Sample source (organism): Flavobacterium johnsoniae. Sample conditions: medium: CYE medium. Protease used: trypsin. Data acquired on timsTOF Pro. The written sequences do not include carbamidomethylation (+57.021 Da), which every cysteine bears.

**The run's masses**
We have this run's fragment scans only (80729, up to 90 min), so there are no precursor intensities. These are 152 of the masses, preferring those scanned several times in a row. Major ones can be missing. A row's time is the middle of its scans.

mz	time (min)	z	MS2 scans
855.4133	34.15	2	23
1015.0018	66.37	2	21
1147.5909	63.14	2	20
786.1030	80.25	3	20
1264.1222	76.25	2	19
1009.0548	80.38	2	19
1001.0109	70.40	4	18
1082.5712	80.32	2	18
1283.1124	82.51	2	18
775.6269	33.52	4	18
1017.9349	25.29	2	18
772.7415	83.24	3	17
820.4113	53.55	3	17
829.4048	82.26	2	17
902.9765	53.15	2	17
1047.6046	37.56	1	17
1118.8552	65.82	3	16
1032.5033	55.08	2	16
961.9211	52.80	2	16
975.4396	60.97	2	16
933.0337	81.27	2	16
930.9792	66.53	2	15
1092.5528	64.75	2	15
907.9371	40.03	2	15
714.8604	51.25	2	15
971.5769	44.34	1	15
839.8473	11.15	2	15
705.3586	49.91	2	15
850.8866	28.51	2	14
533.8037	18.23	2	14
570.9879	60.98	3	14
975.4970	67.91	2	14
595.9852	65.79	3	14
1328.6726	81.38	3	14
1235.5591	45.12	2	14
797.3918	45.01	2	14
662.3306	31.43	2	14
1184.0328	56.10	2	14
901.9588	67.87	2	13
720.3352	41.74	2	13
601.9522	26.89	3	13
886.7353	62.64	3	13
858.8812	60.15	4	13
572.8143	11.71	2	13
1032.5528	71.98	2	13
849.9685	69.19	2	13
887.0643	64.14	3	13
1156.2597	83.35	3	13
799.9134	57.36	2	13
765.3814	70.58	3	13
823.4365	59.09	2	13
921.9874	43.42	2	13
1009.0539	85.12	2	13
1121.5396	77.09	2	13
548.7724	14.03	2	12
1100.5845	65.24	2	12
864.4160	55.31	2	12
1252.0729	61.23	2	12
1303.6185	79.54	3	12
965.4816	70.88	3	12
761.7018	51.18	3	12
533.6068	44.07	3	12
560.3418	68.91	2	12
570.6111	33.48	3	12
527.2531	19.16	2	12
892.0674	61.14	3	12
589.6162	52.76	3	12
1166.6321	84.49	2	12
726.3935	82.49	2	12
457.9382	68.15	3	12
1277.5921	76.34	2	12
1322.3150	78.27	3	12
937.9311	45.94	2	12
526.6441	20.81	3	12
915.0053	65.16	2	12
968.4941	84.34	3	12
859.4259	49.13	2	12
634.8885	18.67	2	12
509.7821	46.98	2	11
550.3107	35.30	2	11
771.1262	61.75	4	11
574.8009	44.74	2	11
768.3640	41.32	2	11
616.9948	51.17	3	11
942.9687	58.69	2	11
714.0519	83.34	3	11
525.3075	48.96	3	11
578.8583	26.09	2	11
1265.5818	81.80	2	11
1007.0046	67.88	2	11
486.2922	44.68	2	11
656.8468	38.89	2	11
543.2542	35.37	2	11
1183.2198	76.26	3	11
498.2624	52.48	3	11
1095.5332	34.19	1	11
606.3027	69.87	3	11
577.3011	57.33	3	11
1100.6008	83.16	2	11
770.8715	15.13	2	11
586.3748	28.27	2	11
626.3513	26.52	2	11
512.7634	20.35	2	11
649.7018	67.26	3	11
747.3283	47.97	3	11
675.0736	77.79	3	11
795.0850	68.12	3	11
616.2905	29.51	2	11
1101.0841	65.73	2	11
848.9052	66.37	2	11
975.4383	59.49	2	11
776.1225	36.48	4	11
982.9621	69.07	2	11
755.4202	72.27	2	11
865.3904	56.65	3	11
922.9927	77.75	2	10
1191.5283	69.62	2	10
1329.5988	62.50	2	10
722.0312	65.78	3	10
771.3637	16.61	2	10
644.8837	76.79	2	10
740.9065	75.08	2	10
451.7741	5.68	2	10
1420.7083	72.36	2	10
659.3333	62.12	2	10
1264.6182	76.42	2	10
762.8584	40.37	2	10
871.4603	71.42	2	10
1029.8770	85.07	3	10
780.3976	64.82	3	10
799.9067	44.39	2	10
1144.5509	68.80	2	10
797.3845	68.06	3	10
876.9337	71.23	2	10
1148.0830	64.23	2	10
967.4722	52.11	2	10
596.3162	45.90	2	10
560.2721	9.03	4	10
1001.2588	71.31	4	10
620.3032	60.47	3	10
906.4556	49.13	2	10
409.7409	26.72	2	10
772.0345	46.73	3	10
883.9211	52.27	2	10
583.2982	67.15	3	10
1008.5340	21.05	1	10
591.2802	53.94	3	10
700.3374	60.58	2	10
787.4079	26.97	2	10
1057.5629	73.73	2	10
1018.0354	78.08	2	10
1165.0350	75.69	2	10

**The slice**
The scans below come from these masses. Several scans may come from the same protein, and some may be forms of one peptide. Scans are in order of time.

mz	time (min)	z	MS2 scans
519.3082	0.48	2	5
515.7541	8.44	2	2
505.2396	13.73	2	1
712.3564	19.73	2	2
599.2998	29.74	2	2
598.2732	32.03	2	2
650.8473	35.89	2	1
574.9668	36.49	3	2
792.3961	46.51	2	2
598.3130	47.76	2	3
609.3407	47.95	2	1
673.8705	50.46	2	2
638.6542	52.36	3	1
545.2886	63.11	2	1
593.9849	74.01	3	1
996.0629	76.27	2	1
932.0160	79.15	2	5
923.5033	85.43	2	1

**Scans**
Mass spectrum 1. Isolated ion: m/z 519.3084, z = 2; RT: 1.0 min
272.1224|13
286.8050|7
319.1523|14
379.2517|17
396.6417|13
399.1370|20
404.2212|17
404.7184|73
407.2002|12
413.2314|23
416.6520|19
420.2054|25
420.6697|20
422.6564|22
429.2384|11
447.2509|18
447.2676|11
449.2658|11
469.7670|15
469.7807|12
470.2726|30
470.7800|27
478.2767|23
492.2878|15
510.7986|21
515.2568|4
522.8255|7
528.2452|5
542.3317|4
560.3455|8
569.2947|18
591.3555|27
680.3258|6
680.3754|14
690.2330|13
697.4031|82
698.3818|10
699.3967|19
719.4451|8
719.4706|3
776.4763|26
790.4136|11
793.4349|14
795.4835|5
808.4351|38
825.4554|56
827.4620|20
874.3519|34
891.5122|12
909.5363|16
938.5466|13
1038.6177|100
Peak assignments:
y7-H2O^2: 404.2212
y7-NH3^2: 404.7184
y7^2: 413.2314
y4-H2O: 429.2384
y4: 447.2509
y8^2: 469.7807
b4: 478.2767
p-NH3^2: 510.7986
y5-H2O: 542.3317
y5: 560.3455
b5: 591.3555
y6-NH3: 680.3754
y6: 697.4031
b6: 719.4451
b7: 776.4763
y7-NH3: 808.4351
y7: 825.4554
b8: 891.5122
y8: 938.5466
Candidates:
- VLQHLKGDK (prob. 0.99)

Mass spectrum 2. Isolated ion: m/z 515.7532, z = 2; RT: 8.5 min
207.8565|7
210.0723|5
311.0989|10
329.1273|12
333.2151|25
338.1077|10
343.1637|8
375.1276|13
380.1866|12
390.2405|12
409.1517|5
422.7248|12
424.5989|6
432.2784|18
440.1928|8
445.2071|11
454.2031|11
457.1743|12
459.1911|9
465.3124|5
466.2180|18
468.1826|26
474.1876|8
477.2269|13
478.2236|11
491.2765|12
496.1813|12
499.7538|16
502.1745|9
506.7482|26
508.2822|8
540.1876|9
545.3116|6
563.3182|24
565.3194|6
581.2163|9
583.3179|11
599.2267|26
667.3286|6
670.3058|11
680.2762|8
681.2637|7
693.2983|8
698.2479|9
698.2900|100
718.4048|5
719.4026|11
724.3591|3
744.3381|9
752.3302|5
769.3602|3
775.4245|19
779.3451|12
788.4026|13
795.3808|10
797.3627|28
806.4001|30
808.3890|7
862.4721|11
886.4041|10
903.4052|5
Peak assignments:
y3: 333.2151
y4: 432.2784
b4: 468.1826
p-H2O^2: 506.7482
y5-H2O: 545.3116
y5: 563.3182
b5-H2O: 581.2163
b5: 599.2267
b6-H2O: 680.2762
b6-NH3: 681.2637
b6: 698.2900
a7: 769.3602
b7-H2O: 779.3451
y7-H2O: 788.4026
b7: 797.3627
y7: 806.4001
Candidates:
- SHNEMVVSK (prob. 0.99)

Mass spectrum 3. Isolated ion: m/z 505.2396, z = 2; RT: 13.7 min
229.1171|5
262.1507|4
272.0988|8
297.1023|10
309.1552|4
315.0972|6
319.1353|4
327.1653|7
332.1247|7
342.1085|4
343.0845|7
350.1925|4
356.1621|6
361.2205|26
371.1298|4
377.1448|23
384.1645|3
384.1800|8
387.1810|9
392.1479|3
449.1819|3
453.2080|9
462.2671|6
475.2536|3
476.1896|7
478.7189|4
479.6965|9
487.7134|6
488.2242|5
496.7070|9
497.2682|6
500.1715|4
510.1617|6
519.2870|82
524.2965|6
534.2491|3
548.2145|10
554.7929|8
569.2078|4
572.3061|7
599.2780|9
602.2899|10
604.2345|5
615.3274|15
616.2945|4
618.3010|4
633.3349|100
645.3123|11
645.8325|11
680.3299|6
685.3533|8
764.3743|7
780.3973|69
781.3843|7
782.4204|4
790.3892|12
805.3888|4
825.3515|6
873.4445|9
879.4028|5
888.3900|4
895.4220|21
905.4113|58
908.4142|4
Peak assignments:
y2: 262.1507
y3: 361.2205
b3: 377.1448
y4: 462.2671
y5: 519.2870
b5: 548.2145
y6-H2O: 615.3274
y6-NH3: 616.2945
y6: 633.3349
y7: 780.3973
y8: 895.4220
Candidates:
- NDFNGTVSR (prob. 0.99)

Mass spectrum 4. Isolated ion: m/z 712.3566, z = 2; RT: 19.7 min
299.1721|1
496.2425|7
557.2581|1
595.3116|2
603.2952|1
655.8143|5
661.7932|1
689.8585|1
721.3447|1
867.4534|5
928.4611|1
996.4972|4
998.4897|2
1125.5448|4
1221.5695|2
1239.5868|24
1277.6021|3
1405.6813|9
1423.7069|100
Peak assignments:
b3: 299.1721
y4: 496.2425
b5: 557.2581
y5: 595.3116
y12^2: 655.8143
y8: 867.4534
y9: 996.4972
b10-NH3: 998.4897
y10: 1125.5448
y11-H2O: 1221.5695
y11: 1239.5868
b12: 1277.6021
p: 1423.7069
Candidates:
- LANEEGSKVSFDK (prob. 0.99)

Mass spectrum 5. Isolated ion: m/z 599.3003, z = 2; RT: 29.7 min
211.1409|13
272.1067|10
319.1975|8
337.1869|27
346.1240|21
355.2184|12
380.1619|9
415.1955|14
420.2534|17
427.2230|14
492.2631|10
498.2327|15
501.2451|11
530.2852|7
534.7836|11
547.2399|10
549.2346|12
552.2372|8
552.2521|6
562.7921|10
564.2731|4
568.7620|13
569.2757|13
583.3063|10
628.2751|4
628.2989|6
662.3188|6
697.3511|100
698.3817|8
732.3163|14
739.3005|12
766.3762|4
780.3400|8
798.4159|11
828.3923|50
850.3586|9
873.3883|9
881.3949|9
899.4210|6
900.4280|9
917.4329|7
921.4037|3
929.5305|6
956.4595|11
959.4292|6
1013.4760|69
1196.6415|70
Peak assignments:
y3: 319.1975
y4: 420.2534
y11-H2O^2: 498.2327
b6: 501.2451
y5: 583.3063
y7: 697.3511
y8: 828.3923
y9: 899.4210
y10: 956.4595
y11: 1013.4760
Candidates:
- ALGGAMGGYTTAK (prob. 0.99)

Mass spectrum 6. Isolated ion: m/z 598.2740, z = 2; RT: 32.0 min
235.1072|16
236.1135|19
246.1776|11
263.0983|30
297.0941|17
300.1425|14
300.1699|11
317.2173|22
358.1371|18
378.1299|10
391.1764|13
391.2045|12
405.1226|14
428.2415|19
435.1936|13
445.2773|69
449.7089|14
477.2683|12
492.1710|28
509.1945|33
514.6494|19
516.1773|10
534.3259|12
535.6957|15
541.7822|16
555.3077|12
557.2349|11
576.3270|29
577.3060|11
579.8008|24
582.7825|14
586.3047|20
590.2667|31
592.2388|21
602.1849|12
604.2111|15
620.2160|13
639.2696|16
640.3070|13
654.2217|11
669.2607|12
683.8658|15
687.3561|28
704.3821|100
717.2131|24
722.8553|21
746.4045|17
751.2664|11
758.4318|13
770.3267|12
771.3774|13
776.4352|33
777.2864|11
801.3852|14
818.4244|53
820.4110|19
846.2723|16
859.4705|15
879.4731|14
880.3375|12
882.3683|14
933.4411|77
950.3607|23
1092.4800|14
Peak assignments:
a2: 235.1072
y2: 246.1776
b2: 263.0983
y3: 317.2173
int DNQ: 358.1371
b3: 378.1299
y4: 445.2773
b4: 492.1710
y5: 576.3270
y6-NH3: 687.3561
y6: 704.3821
b6: 751.2664
y7-NH3: 801.3852
y7: 818.4244
y8: 933.4411
b8: 950.3607
Candidates:
- DFDNQMQAVK (prob. 0.99)

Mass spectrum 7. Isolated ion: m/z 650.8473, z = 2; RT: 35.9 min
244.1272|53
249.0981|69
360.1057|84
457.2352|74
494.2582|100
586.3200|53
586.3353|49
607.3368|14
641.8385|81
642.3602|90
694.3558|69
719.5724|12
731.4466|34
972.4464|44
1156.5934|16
Peak assignments:
int DK: 244.1272
b2-H2O: 249.0981
y4: 494.2582
y10^2: 586.3200
y5: 607.3368
p-H2O^2: 641.8385
b6: 694.3558
Candidates:
- EHLDKAIEAFK (prob. 0.90)

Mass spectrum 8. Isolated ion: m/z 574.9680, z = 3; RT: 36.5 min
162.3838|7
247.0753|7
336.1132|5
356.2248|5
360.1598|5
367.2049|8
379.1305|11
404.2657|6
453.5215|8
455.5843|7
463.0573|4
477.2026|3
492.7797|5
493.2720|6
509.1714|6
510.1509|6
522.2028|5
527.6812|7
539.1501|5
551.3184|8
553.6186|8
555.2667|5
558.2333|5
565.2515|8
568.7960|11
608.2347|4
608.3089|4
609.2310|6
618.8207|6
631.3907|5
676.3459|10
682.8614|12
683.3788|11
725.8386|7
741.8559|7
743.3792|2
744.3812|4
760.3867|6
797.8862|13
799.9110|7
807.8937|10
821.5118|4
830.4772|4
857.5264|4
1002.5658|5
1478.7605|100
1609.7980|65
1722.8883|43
Peak assignments:
int MD: 247.0753
b3: 360.1598
y3: 404.2657
y8-H2O^2: 492.7797
y8-NH3^2: 493.2720
int MDFD: 509.1714
y9^2: 551.3184
y5: 631.3907
y8: 1002.5658
y12: 1478.7605
y13: 1609.7980
p: 1722.8883
Candidates:
- IMDFDVQKDQVTRK (prob. 0.99)

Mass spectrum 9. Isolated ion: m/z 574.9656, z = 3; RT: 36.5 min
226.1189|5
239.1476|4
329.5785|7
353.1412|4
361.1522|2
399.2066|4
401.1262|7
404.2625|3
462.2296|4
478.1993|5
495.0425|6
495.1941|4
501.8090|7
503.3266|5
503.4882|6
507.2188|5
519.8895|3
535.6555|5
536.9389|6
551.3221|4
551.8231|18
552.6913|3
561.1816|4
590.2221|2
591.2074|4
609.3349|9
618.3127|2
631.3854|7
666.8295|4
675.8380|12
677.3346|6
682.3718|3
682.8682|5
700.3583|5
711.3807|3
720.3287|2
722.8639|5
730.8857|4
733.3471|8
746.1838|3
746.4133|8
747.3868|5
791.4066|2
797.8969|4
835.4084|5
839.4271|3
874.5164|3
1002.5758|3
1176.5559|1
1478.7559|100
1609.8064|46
Same precursor as scan 8 and at about the same time. Recurring here: that scan's y3, y5, y8, y9^2, y12 and y13.
Peak assignments:
y3: 404.2625
y4: 503.3266
b4: 507.2188
y9^2: 551.3221
y5: 631.3854
y11^2: 682.3718
y11^2 iso1: 682.8682
y12-H2O^2: 730.8857
y6: 746.4133
y7: 874.5164
y8: 1002.5758
y12: 1478.7559
y13: 1609.8064
Candidates:
- IMDFDVQKDQVTRK (prob. 0.99)

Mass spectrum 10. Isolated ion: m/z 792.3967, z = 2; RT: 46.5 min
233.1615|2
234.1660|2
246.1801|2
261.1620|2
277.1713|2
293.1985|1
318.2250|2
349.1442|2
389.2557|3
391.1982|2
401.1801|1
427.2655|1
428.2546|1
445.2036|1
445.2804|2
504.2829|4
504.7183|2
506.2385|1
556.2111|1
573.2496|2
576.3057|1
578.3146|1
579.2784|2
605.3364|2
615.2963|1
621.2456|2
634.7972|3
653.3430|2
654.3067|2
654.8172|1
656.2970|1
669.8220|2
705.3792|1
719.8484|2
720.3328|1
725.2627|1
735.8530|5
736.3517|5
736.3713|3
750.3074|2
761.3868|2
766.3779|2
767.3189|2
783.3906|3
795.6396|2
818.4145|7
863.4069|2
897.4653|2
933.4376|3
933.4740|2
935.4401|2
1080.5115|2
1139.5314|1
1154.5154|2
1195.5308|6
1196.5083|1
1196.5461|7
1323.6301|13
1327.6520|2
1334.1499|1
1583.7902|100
Relative to scan 6, this peptide measures about 388.25 Da heavier. The peaks in common include scan 6's y2, y4, y7 and y8. Shifted by that mass: scan 6's b3 to 766.3779 (b6 here), b6 to 1139.5314 (b9 here).
Peak assignments:
a2: 233.1615
y2: 246.1801
b2: 261.1620
b3: 389.2557
int FKD: 391.1982
y4-H2O: 427.2655
y4-NH3: 428.2546
y4: 445.2804
b4: 504.2829
b11^2: 669.8220
y12^2: 735.8530
y12^2 iso1: 736.3517
b6: 766.3779
p-H2O^2: 783.3906
y7: 818.4145
b7-NH3: 863.4069
y8: 933.4376
y9: 1080.5115
b9: 1139.5314
y10: 1195.5308
y11: 1323.6301
p: 1583.7902
Candidates:
- IFKDFDNQMQAVK (prob. 0.99)

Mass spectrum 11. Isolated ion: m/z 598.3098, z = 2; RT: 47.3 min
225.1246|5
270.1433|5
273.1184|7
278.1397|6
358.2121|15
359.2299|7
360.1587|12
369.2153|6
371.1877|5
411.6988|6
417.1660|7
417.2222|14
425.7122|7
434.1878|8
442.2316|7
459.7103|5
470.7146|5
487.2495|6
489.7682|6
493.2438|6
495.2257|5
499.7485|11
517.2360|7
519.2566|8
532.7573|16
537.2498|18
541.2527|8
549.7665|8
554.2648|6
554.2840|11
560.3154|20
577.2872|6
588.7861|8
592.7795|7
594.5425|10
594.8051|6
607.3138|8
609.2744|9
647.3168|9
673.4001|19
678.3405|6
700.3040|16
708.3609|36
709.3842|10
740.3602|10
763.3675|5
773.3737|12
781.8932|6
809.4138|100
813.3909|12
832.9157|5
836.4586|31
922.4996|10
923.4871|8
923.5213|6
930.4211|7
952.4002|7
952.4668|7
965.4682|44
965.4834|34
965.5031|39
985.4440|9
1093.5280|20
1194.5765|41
Peak assignments:
y3-NH3: 358.2121
b3: 360.1587
y5: 560.3154
y6: 673.4001
y7: 836.4586
y8: 965.5031
Candidates:
- MVEYLNATVR (prob. 0.90)
Probably co-isolated: NDKHNFQLTVTGAPQWHNQR [z=4] - y3 417.2222, b5 609.2744, y5 740.3602, y7 965.4682, y9 1093.5280, y10 1194.5765

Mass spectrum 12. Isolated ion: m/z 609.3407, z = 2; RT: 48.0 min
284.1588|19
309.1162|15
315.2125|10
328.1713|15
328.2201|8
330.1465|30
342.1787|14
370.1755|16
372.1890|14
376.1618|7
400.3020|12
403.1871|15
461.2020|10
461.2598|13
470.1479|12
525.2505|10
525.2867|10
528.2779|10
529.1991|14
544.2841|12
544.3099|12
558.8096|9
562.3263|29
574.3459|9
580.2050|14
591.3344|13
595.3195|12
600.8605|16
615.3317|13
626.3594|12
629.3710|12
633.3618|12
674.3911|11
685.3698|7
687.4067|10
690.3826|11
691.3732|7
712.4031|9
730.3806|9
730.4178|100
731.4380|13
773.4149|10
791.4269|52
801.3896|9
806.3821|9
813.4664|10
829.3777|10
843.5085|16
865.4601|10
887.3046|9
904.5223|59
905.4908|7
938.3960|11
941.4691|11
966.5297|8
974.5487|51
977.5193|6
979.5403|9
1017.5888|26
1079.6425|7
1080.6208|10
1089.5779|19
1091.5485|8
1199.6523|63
Peak assignments:
int LNN: 342.1787
y5: 629.3710
b6-NH3: 685.3698
y6: 730.4178
y7: 843.5085
y8: 974.5487
y9: 1089.5779
Candidates:
- KDMITLLNNR (prob. 0.85)

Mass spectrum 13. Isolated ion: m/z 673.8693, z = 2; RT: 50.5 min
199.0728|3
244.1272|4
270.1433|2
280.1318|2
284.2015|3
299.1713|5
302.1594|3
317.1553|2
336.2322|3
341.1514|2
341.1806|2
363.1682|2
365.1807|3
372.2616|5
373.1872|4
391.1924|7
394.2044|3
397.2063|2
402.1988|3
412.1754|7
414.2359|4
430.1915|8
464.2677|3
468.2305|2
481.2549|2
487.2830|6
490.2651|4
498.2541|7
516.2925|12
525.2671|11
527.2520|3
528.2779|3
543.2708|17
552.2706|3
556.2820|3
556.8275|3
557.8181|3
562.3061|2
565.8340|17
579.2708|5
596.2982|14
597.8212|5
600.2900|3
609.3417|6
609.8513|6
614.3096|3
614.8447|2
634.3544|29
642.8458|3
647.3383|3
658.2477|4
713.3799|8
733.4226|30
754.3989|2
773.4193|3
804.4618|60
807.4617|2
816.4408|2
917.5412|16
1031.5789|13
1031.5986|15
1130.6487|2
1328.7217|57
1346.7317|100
Peak assignments:
b2-H2O: 199.0728
int DK: 244.1272
int NLA: 299.1713
int DKP: 341.1806
y3: 372.2616
a4: 402.1988
b4-H2O: 412.1754
int SVNL: 414.2359
b4: 430.1915
y4: 487.2830
int VFDK: 490.2651
y9^2: 516.2925
b5-H2O: 525.2671
b5: 543.2708
y10-H2O^2: 556.8275
y10^2: 565.8340
b6-H2O: 596.2982
y11^2: 609.3417
b6: 614.3096
y5: 634.3544
b7: 713.3799
y6: 733.4226
y7: 804.4618
y8: 917.5412
y9: 1031.5789
y10: 1130.6487
p: 1346.7317
Candidates:
- ESVNLAVFDKPK (prob. 0.99)

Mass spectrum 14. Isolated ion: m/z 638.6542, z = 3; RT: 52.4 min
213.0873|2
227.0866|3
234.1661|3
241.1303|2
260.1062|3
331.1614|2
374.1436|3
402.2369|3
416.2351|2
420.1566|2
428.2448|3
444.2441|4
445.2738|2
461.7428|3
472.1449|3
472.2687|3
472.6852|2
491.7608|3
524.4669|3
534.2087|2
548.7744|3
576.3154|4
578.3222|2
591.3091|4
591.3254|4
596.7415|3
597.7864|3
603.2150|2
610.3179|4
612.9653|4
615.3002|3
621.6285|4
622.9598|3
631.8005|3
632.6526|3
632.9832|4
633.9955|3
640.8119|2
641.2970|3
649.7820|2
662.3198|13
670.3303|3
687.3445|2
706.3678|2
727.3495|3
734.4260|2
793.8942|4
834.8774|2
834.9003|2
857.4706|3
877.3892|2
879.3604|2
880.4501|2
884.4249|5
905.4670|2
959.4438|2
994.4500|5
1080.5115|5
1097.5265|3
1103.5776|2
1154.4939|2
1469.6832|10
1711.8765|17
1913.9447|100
Against scan 10, this peptide measures about 330.16 Da heavier. Shared peaks include scan 10's y4 and y9. Moved by the same mass: scan 10's b2 to 591.3091 (b5 here), b9 to 1469.6832 (b12 here).
Peak assignments:
b3: 331.1614
y4-NH3: 428.2448
b4: 444.2441
y4: 445.2738
b9^2: 548.7744
y5: 576.3154
b5: 591.3091
p-H2O^3: 632.6526
p-NH3^3: 632.9832
y11^2: 662.3198
y6-NH3: 687.3445
y12-NH3^2: 727.3495
b14^2: 834.8774
b15^2: 884.4249
y9: 1080.5115
b12: 1469.6832
y14: 1711.8765
p: 1913.9447
Candidates:
- SDKIFKDFDNQMQAVK (prob. 0.99)

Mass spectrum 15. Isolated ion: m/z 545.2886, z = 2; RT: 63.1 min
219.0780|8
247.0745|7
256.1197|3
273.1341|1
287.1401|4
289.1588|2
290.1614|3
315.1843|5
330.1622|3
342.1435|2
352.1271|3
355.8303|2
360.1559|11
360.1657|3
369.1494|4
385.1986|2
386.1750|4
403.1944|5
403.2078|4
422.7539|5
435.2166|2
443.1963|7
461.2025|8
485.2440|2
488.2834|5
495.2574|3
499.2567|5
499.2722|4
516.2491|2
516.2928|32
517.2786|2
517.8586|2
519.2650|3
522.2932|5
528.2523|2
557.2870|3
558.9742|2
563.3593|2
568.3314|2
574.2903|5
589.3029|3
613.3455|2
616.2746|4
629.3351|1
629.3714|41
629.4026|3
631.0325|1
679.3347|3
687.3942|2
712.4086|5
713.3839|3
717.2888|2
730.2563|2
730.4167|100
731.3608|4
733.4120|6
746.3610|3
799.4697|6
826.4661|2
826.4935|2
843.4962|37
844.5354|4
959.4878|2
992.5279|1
Compared with scan 12, this peptide measures about 128.10 Da lighter. Recurring here: scan 12's y5, y6 and y7.
Peak assignments:
a2: 219.0780
b2: 247.0745
y2: 289.1588
y5^2: 315.1843
b3-H2O: 342.1435
b3: 360.1559
y3-NH3: 386.1750
y3: 403.2078
b4-H2O: 443.1963
b4: 461.2025
y4-NH3: 499.2567
y4: 516.2928
b5: 574.2903
y5: 629.3714
y6-H2O: 712.4086
y6-NH3: 713.3839
y6: 730.4167
y7-NH3: 826.4661
y7: 843.4962
Candidates:
- DMITLLNNR (prob. 0.99)

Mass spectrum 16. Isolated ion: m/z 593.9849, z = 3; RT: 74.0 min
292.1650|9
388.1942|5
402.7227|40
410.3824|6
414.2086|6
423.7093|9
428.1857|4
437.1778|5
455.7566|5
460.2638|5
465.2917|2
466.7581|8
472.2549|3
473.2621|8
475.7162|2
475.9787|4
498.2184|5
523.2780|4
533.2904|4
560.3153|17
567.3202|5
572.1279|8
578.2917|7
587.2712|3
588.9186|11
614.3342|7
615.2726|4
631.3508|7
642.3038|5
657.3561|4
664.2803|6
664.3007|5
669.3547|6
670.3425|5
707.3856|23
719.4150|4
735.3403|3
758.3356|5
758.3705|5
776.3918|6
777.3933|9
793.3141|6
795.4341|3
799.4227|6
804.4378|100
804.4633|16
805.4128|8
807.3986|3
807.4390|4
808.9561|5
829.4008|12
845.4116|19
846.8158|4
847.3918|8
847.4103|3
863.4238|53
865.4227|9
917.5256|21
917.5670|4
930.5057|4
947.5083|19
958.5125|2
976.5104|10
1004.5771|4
Peak assignments:
b2: 292.1650
y6^2: 402.7227
int PFLN: 472.2549
y4: 560.3153
y5: 707.3856
b7: 776.3918
y6: 804.4378
b8-H2O: 845.4116
b8: 863.4238
y7: 917.5256
b9: 976.5104
Candidates:
- YKVGEQASLPFLNWK (prob. 0.99)

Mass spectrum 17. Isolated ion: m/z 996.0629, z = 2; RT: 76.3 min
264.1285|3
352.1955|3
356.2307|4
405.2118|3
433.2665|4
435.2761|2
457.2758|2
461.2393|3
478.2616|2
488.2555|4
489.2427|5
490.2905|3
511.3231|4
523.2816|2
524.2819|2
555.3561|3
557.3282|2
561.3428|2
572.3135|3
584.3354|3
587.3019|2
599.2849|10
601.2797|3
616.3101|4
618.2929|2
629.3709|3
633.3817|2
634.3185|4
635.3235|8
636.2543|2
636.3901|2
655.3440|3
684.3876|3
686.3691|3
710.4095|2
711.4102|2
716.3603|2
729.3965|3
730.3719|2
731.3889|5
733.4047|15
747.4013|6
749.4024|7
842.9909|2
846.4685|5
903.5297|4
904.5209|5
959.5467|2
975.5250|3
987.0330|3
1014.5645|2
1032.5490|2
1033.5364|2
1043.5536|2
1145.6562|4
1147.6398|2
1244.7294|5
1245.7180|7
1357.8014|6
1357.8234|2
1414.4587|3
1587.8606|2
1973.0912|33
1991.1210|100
Peak assignments:
b3: 405.2118
b4-H2O: 488.2555
b4-NH3: 489.2427
y5: 490.2905
y6: 561.3428
b5-H2O: 616.3101
b5: 634.3185
b6-H2O: 729.3965
b6-NH3: 730.3719
b6: 747.4013
b7: 846.4685
y10: 903.5297
b8: 959.5467
y11-H2O: 1014.5645
y11: 1032.5490
y12: 1145.6562
y13: 1244.7294
y14: 1357.8014
p: 1991.1210
Candidates:
- QYLTQIVIEGITAAGGTKK (prob. 0.90)

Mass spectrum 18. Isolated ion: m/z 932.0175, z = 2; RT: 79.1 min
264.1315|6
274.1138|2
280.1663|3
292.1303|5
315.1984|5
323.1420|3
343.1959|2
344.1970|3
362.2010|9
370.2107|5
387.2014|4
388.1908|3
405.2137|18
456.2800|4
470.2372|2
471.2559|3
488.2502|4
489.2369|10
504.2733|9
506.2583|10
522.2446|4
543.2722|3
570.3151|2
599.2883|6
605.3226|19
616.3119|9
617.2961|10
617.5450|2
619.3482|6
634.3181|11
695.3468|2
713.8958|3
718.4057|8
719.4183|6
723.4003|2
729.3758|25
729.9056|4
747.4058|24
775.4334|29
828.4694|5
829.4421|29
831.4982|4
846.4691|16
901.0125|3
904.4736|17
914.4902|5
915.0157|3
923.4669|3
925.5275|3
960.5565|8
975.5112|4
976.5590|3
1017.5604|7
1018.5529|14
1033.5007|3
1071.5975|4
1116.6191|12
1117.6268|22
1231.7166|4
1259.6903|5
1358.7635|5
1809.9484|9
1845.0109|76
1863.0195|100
Relative to scan 17, this peptide measures about 128.09 Da lighter. Shared peaks include scan 17's b3, b5, b6 and b7. Shifted by that mass: that scan's y5 to 362.2010 (y4 here), y10 to 775.4334 (y9 here), y11 to 904.4736 (y10 here), y12 to 1017.5604 (y11 here), y13 to 1116.6191 (y12 here).
Peak assignments:
a2: 264.1315
b2-H2O: 274.1138
b2: 292.1303
int LTQ: 343.1959
y4-H2O: 344.1970
y4: 362.2010
b3-H2O: 387.2014
b3-NH3: 388.1908
b3: 405.2137
int LTQI: 456.2800
b4-H2O: 488.2502
b4-NH3: 489.2369
y6: 504.2733
b4: 506.2583
y7: 605.3226
b5-H2O: 616.3119
b5-NH3: 617.2961
b5: 634.3181
y8: 718.4057
y15^2: 729.9056
b6: 747.4058
y9: 775.4334
b7-H2O: 828.4694
b7-NH3: 829.4421
b7: 846.4691
y10: 904.4736
y11: 1017.5604
y12: 1116.6191
p: 1863.0195
Candidates:
- QYLTQIVIEGITAAGGTK (prob. 0.99)

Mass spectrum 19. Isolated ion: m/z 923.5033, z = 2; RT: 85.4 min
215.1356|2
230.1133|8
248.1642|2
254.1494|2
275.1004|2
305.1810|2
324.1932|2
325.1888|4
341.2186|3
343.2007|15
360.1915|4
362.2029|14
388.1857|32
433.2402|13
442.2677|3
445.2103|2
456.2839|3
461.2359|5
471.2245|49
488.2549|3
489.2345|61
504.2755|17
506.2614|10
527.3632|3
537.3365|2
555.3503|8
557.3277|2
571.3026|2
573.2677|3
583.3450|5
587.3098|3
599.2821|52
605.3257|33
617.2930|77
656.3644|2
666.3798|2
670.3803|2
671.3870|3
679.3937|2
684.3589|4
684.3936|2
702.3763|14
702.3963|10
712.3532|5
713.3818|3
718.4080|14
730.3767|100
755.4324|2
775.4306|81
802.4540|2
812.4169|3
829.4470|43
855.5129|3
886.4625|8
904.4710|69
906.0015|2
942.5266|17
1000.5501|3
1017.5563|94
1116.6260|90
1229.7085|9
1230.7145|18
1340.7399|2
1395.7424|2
Compared with scan 18, the neutral mass is about 17.03 Da lighter. Shared peaks include that scan's y4, y6, y7, y8, y9, y10, y11 and y12. Moved by the same mass: that scan's b2 to 275.1004, b3 to 388.1857, b4 to 489.2345, b5 to 617.2930, b6 to 730.3767.
Peak assignments:
int TQ: 230.1133
b2: 275.1004
y3: 305.1810
int QIV: 341.2186
a3: 360.1915
y4: 362.2029
b3: 388.1857
y5: 433.2402
int TQIV: 442.2677
int LTQI: 456.2839
a4: 461.2359
b4-H2O: 471.2245
b4: 489.2345
y6: 504.2755
int YLTQ: 506.2614
y7-H2O: 587.3098
b5-H2O: 599.2821
y7: 605.3257
b5: 617.2930
y14-H2O^2: 670.3803
y14^2: 679.3937
a6: 702.3763
y8: 718.4080
b6: 730.3767
y9: 775.4306
b7-NH3: 812.4169
b7: 829.4470
y10-H2O: 886.4625
y10: 904.4710
b8: 942.5266
y11: 1017.5563
y12: 1116.6260
y13: 1229.7085
y14-NH3: 1340.7399
b13-H2O: 1395.7424
Candidates:
- (-17.03)-QYLTQIVIEGITAAGGTK (prob. 0.99)

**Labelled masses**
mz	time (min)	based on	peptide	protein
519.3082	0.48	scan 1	VLQHLKGDK	rplU
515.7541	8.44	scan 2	SHNEMVVSK	wzc
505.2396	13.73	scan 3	NDFNGTVSR	wzc
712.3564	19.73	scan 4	LANEEGSKVSFDK	rplU
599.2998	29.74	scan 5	ALGGAMGGYTTAK	kbl
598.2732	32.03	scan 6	DFDNQMQAVK	wzc
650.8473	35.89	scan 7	EHLDKAIEAFK	kbl
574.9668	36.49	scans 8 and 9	IMDFDVQKDQVTRK	wzc
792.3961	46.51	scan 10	IFKDFDNQMQAVK	wzc
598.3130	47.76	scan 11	MVEYLNATVR	wzc
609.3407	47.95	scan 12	KDMITLLNNR	wzc
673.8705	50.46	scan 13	ESVNLAVFDKPK	wzc
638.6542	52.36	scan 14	SDKIFKDFDNQMQAVK	wzc
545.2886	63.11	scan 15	DMITLLNNR	wzc
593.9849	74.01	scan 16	YKVGEQASLPFLNWK	wzc
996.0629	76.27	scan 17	QYLTQIVIEGITAAGGTKK	rplU
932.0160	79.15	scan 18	QYLTQIVIEGITAAGGTK	rplU
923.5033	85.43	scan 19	(-17.03)-QYLTQIVIEGITAAGGTK	rplU

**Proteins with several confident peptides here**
- Scans 1, 4, 17, 18 and 19: 4 peptides of Large ribosomal subunit protein bL21 (rplU, A5FJP5). These scans cover residues 25-37, 63-71 and 91-109 of its 147 residues.
- Scans 2, 3, 6, 8, 9, 10, 11, 12, 13, 14, 15 and 16: 11 peptides of non-specific protein-tyrosine kinase (wzc, A5FN22). These scans cover residues 98-106, 191-205, 225-233, 261-270, 332-345, 401-416, 563-574 and 748-757 of its 815 residues.
- Scans 5 and 7: 2 peptides of 2-amino-3-ketobutyrate coenzyme A ligase (kbl, A5FM40). These scans cover residues 245-257 and 378-388 of its 397 residues.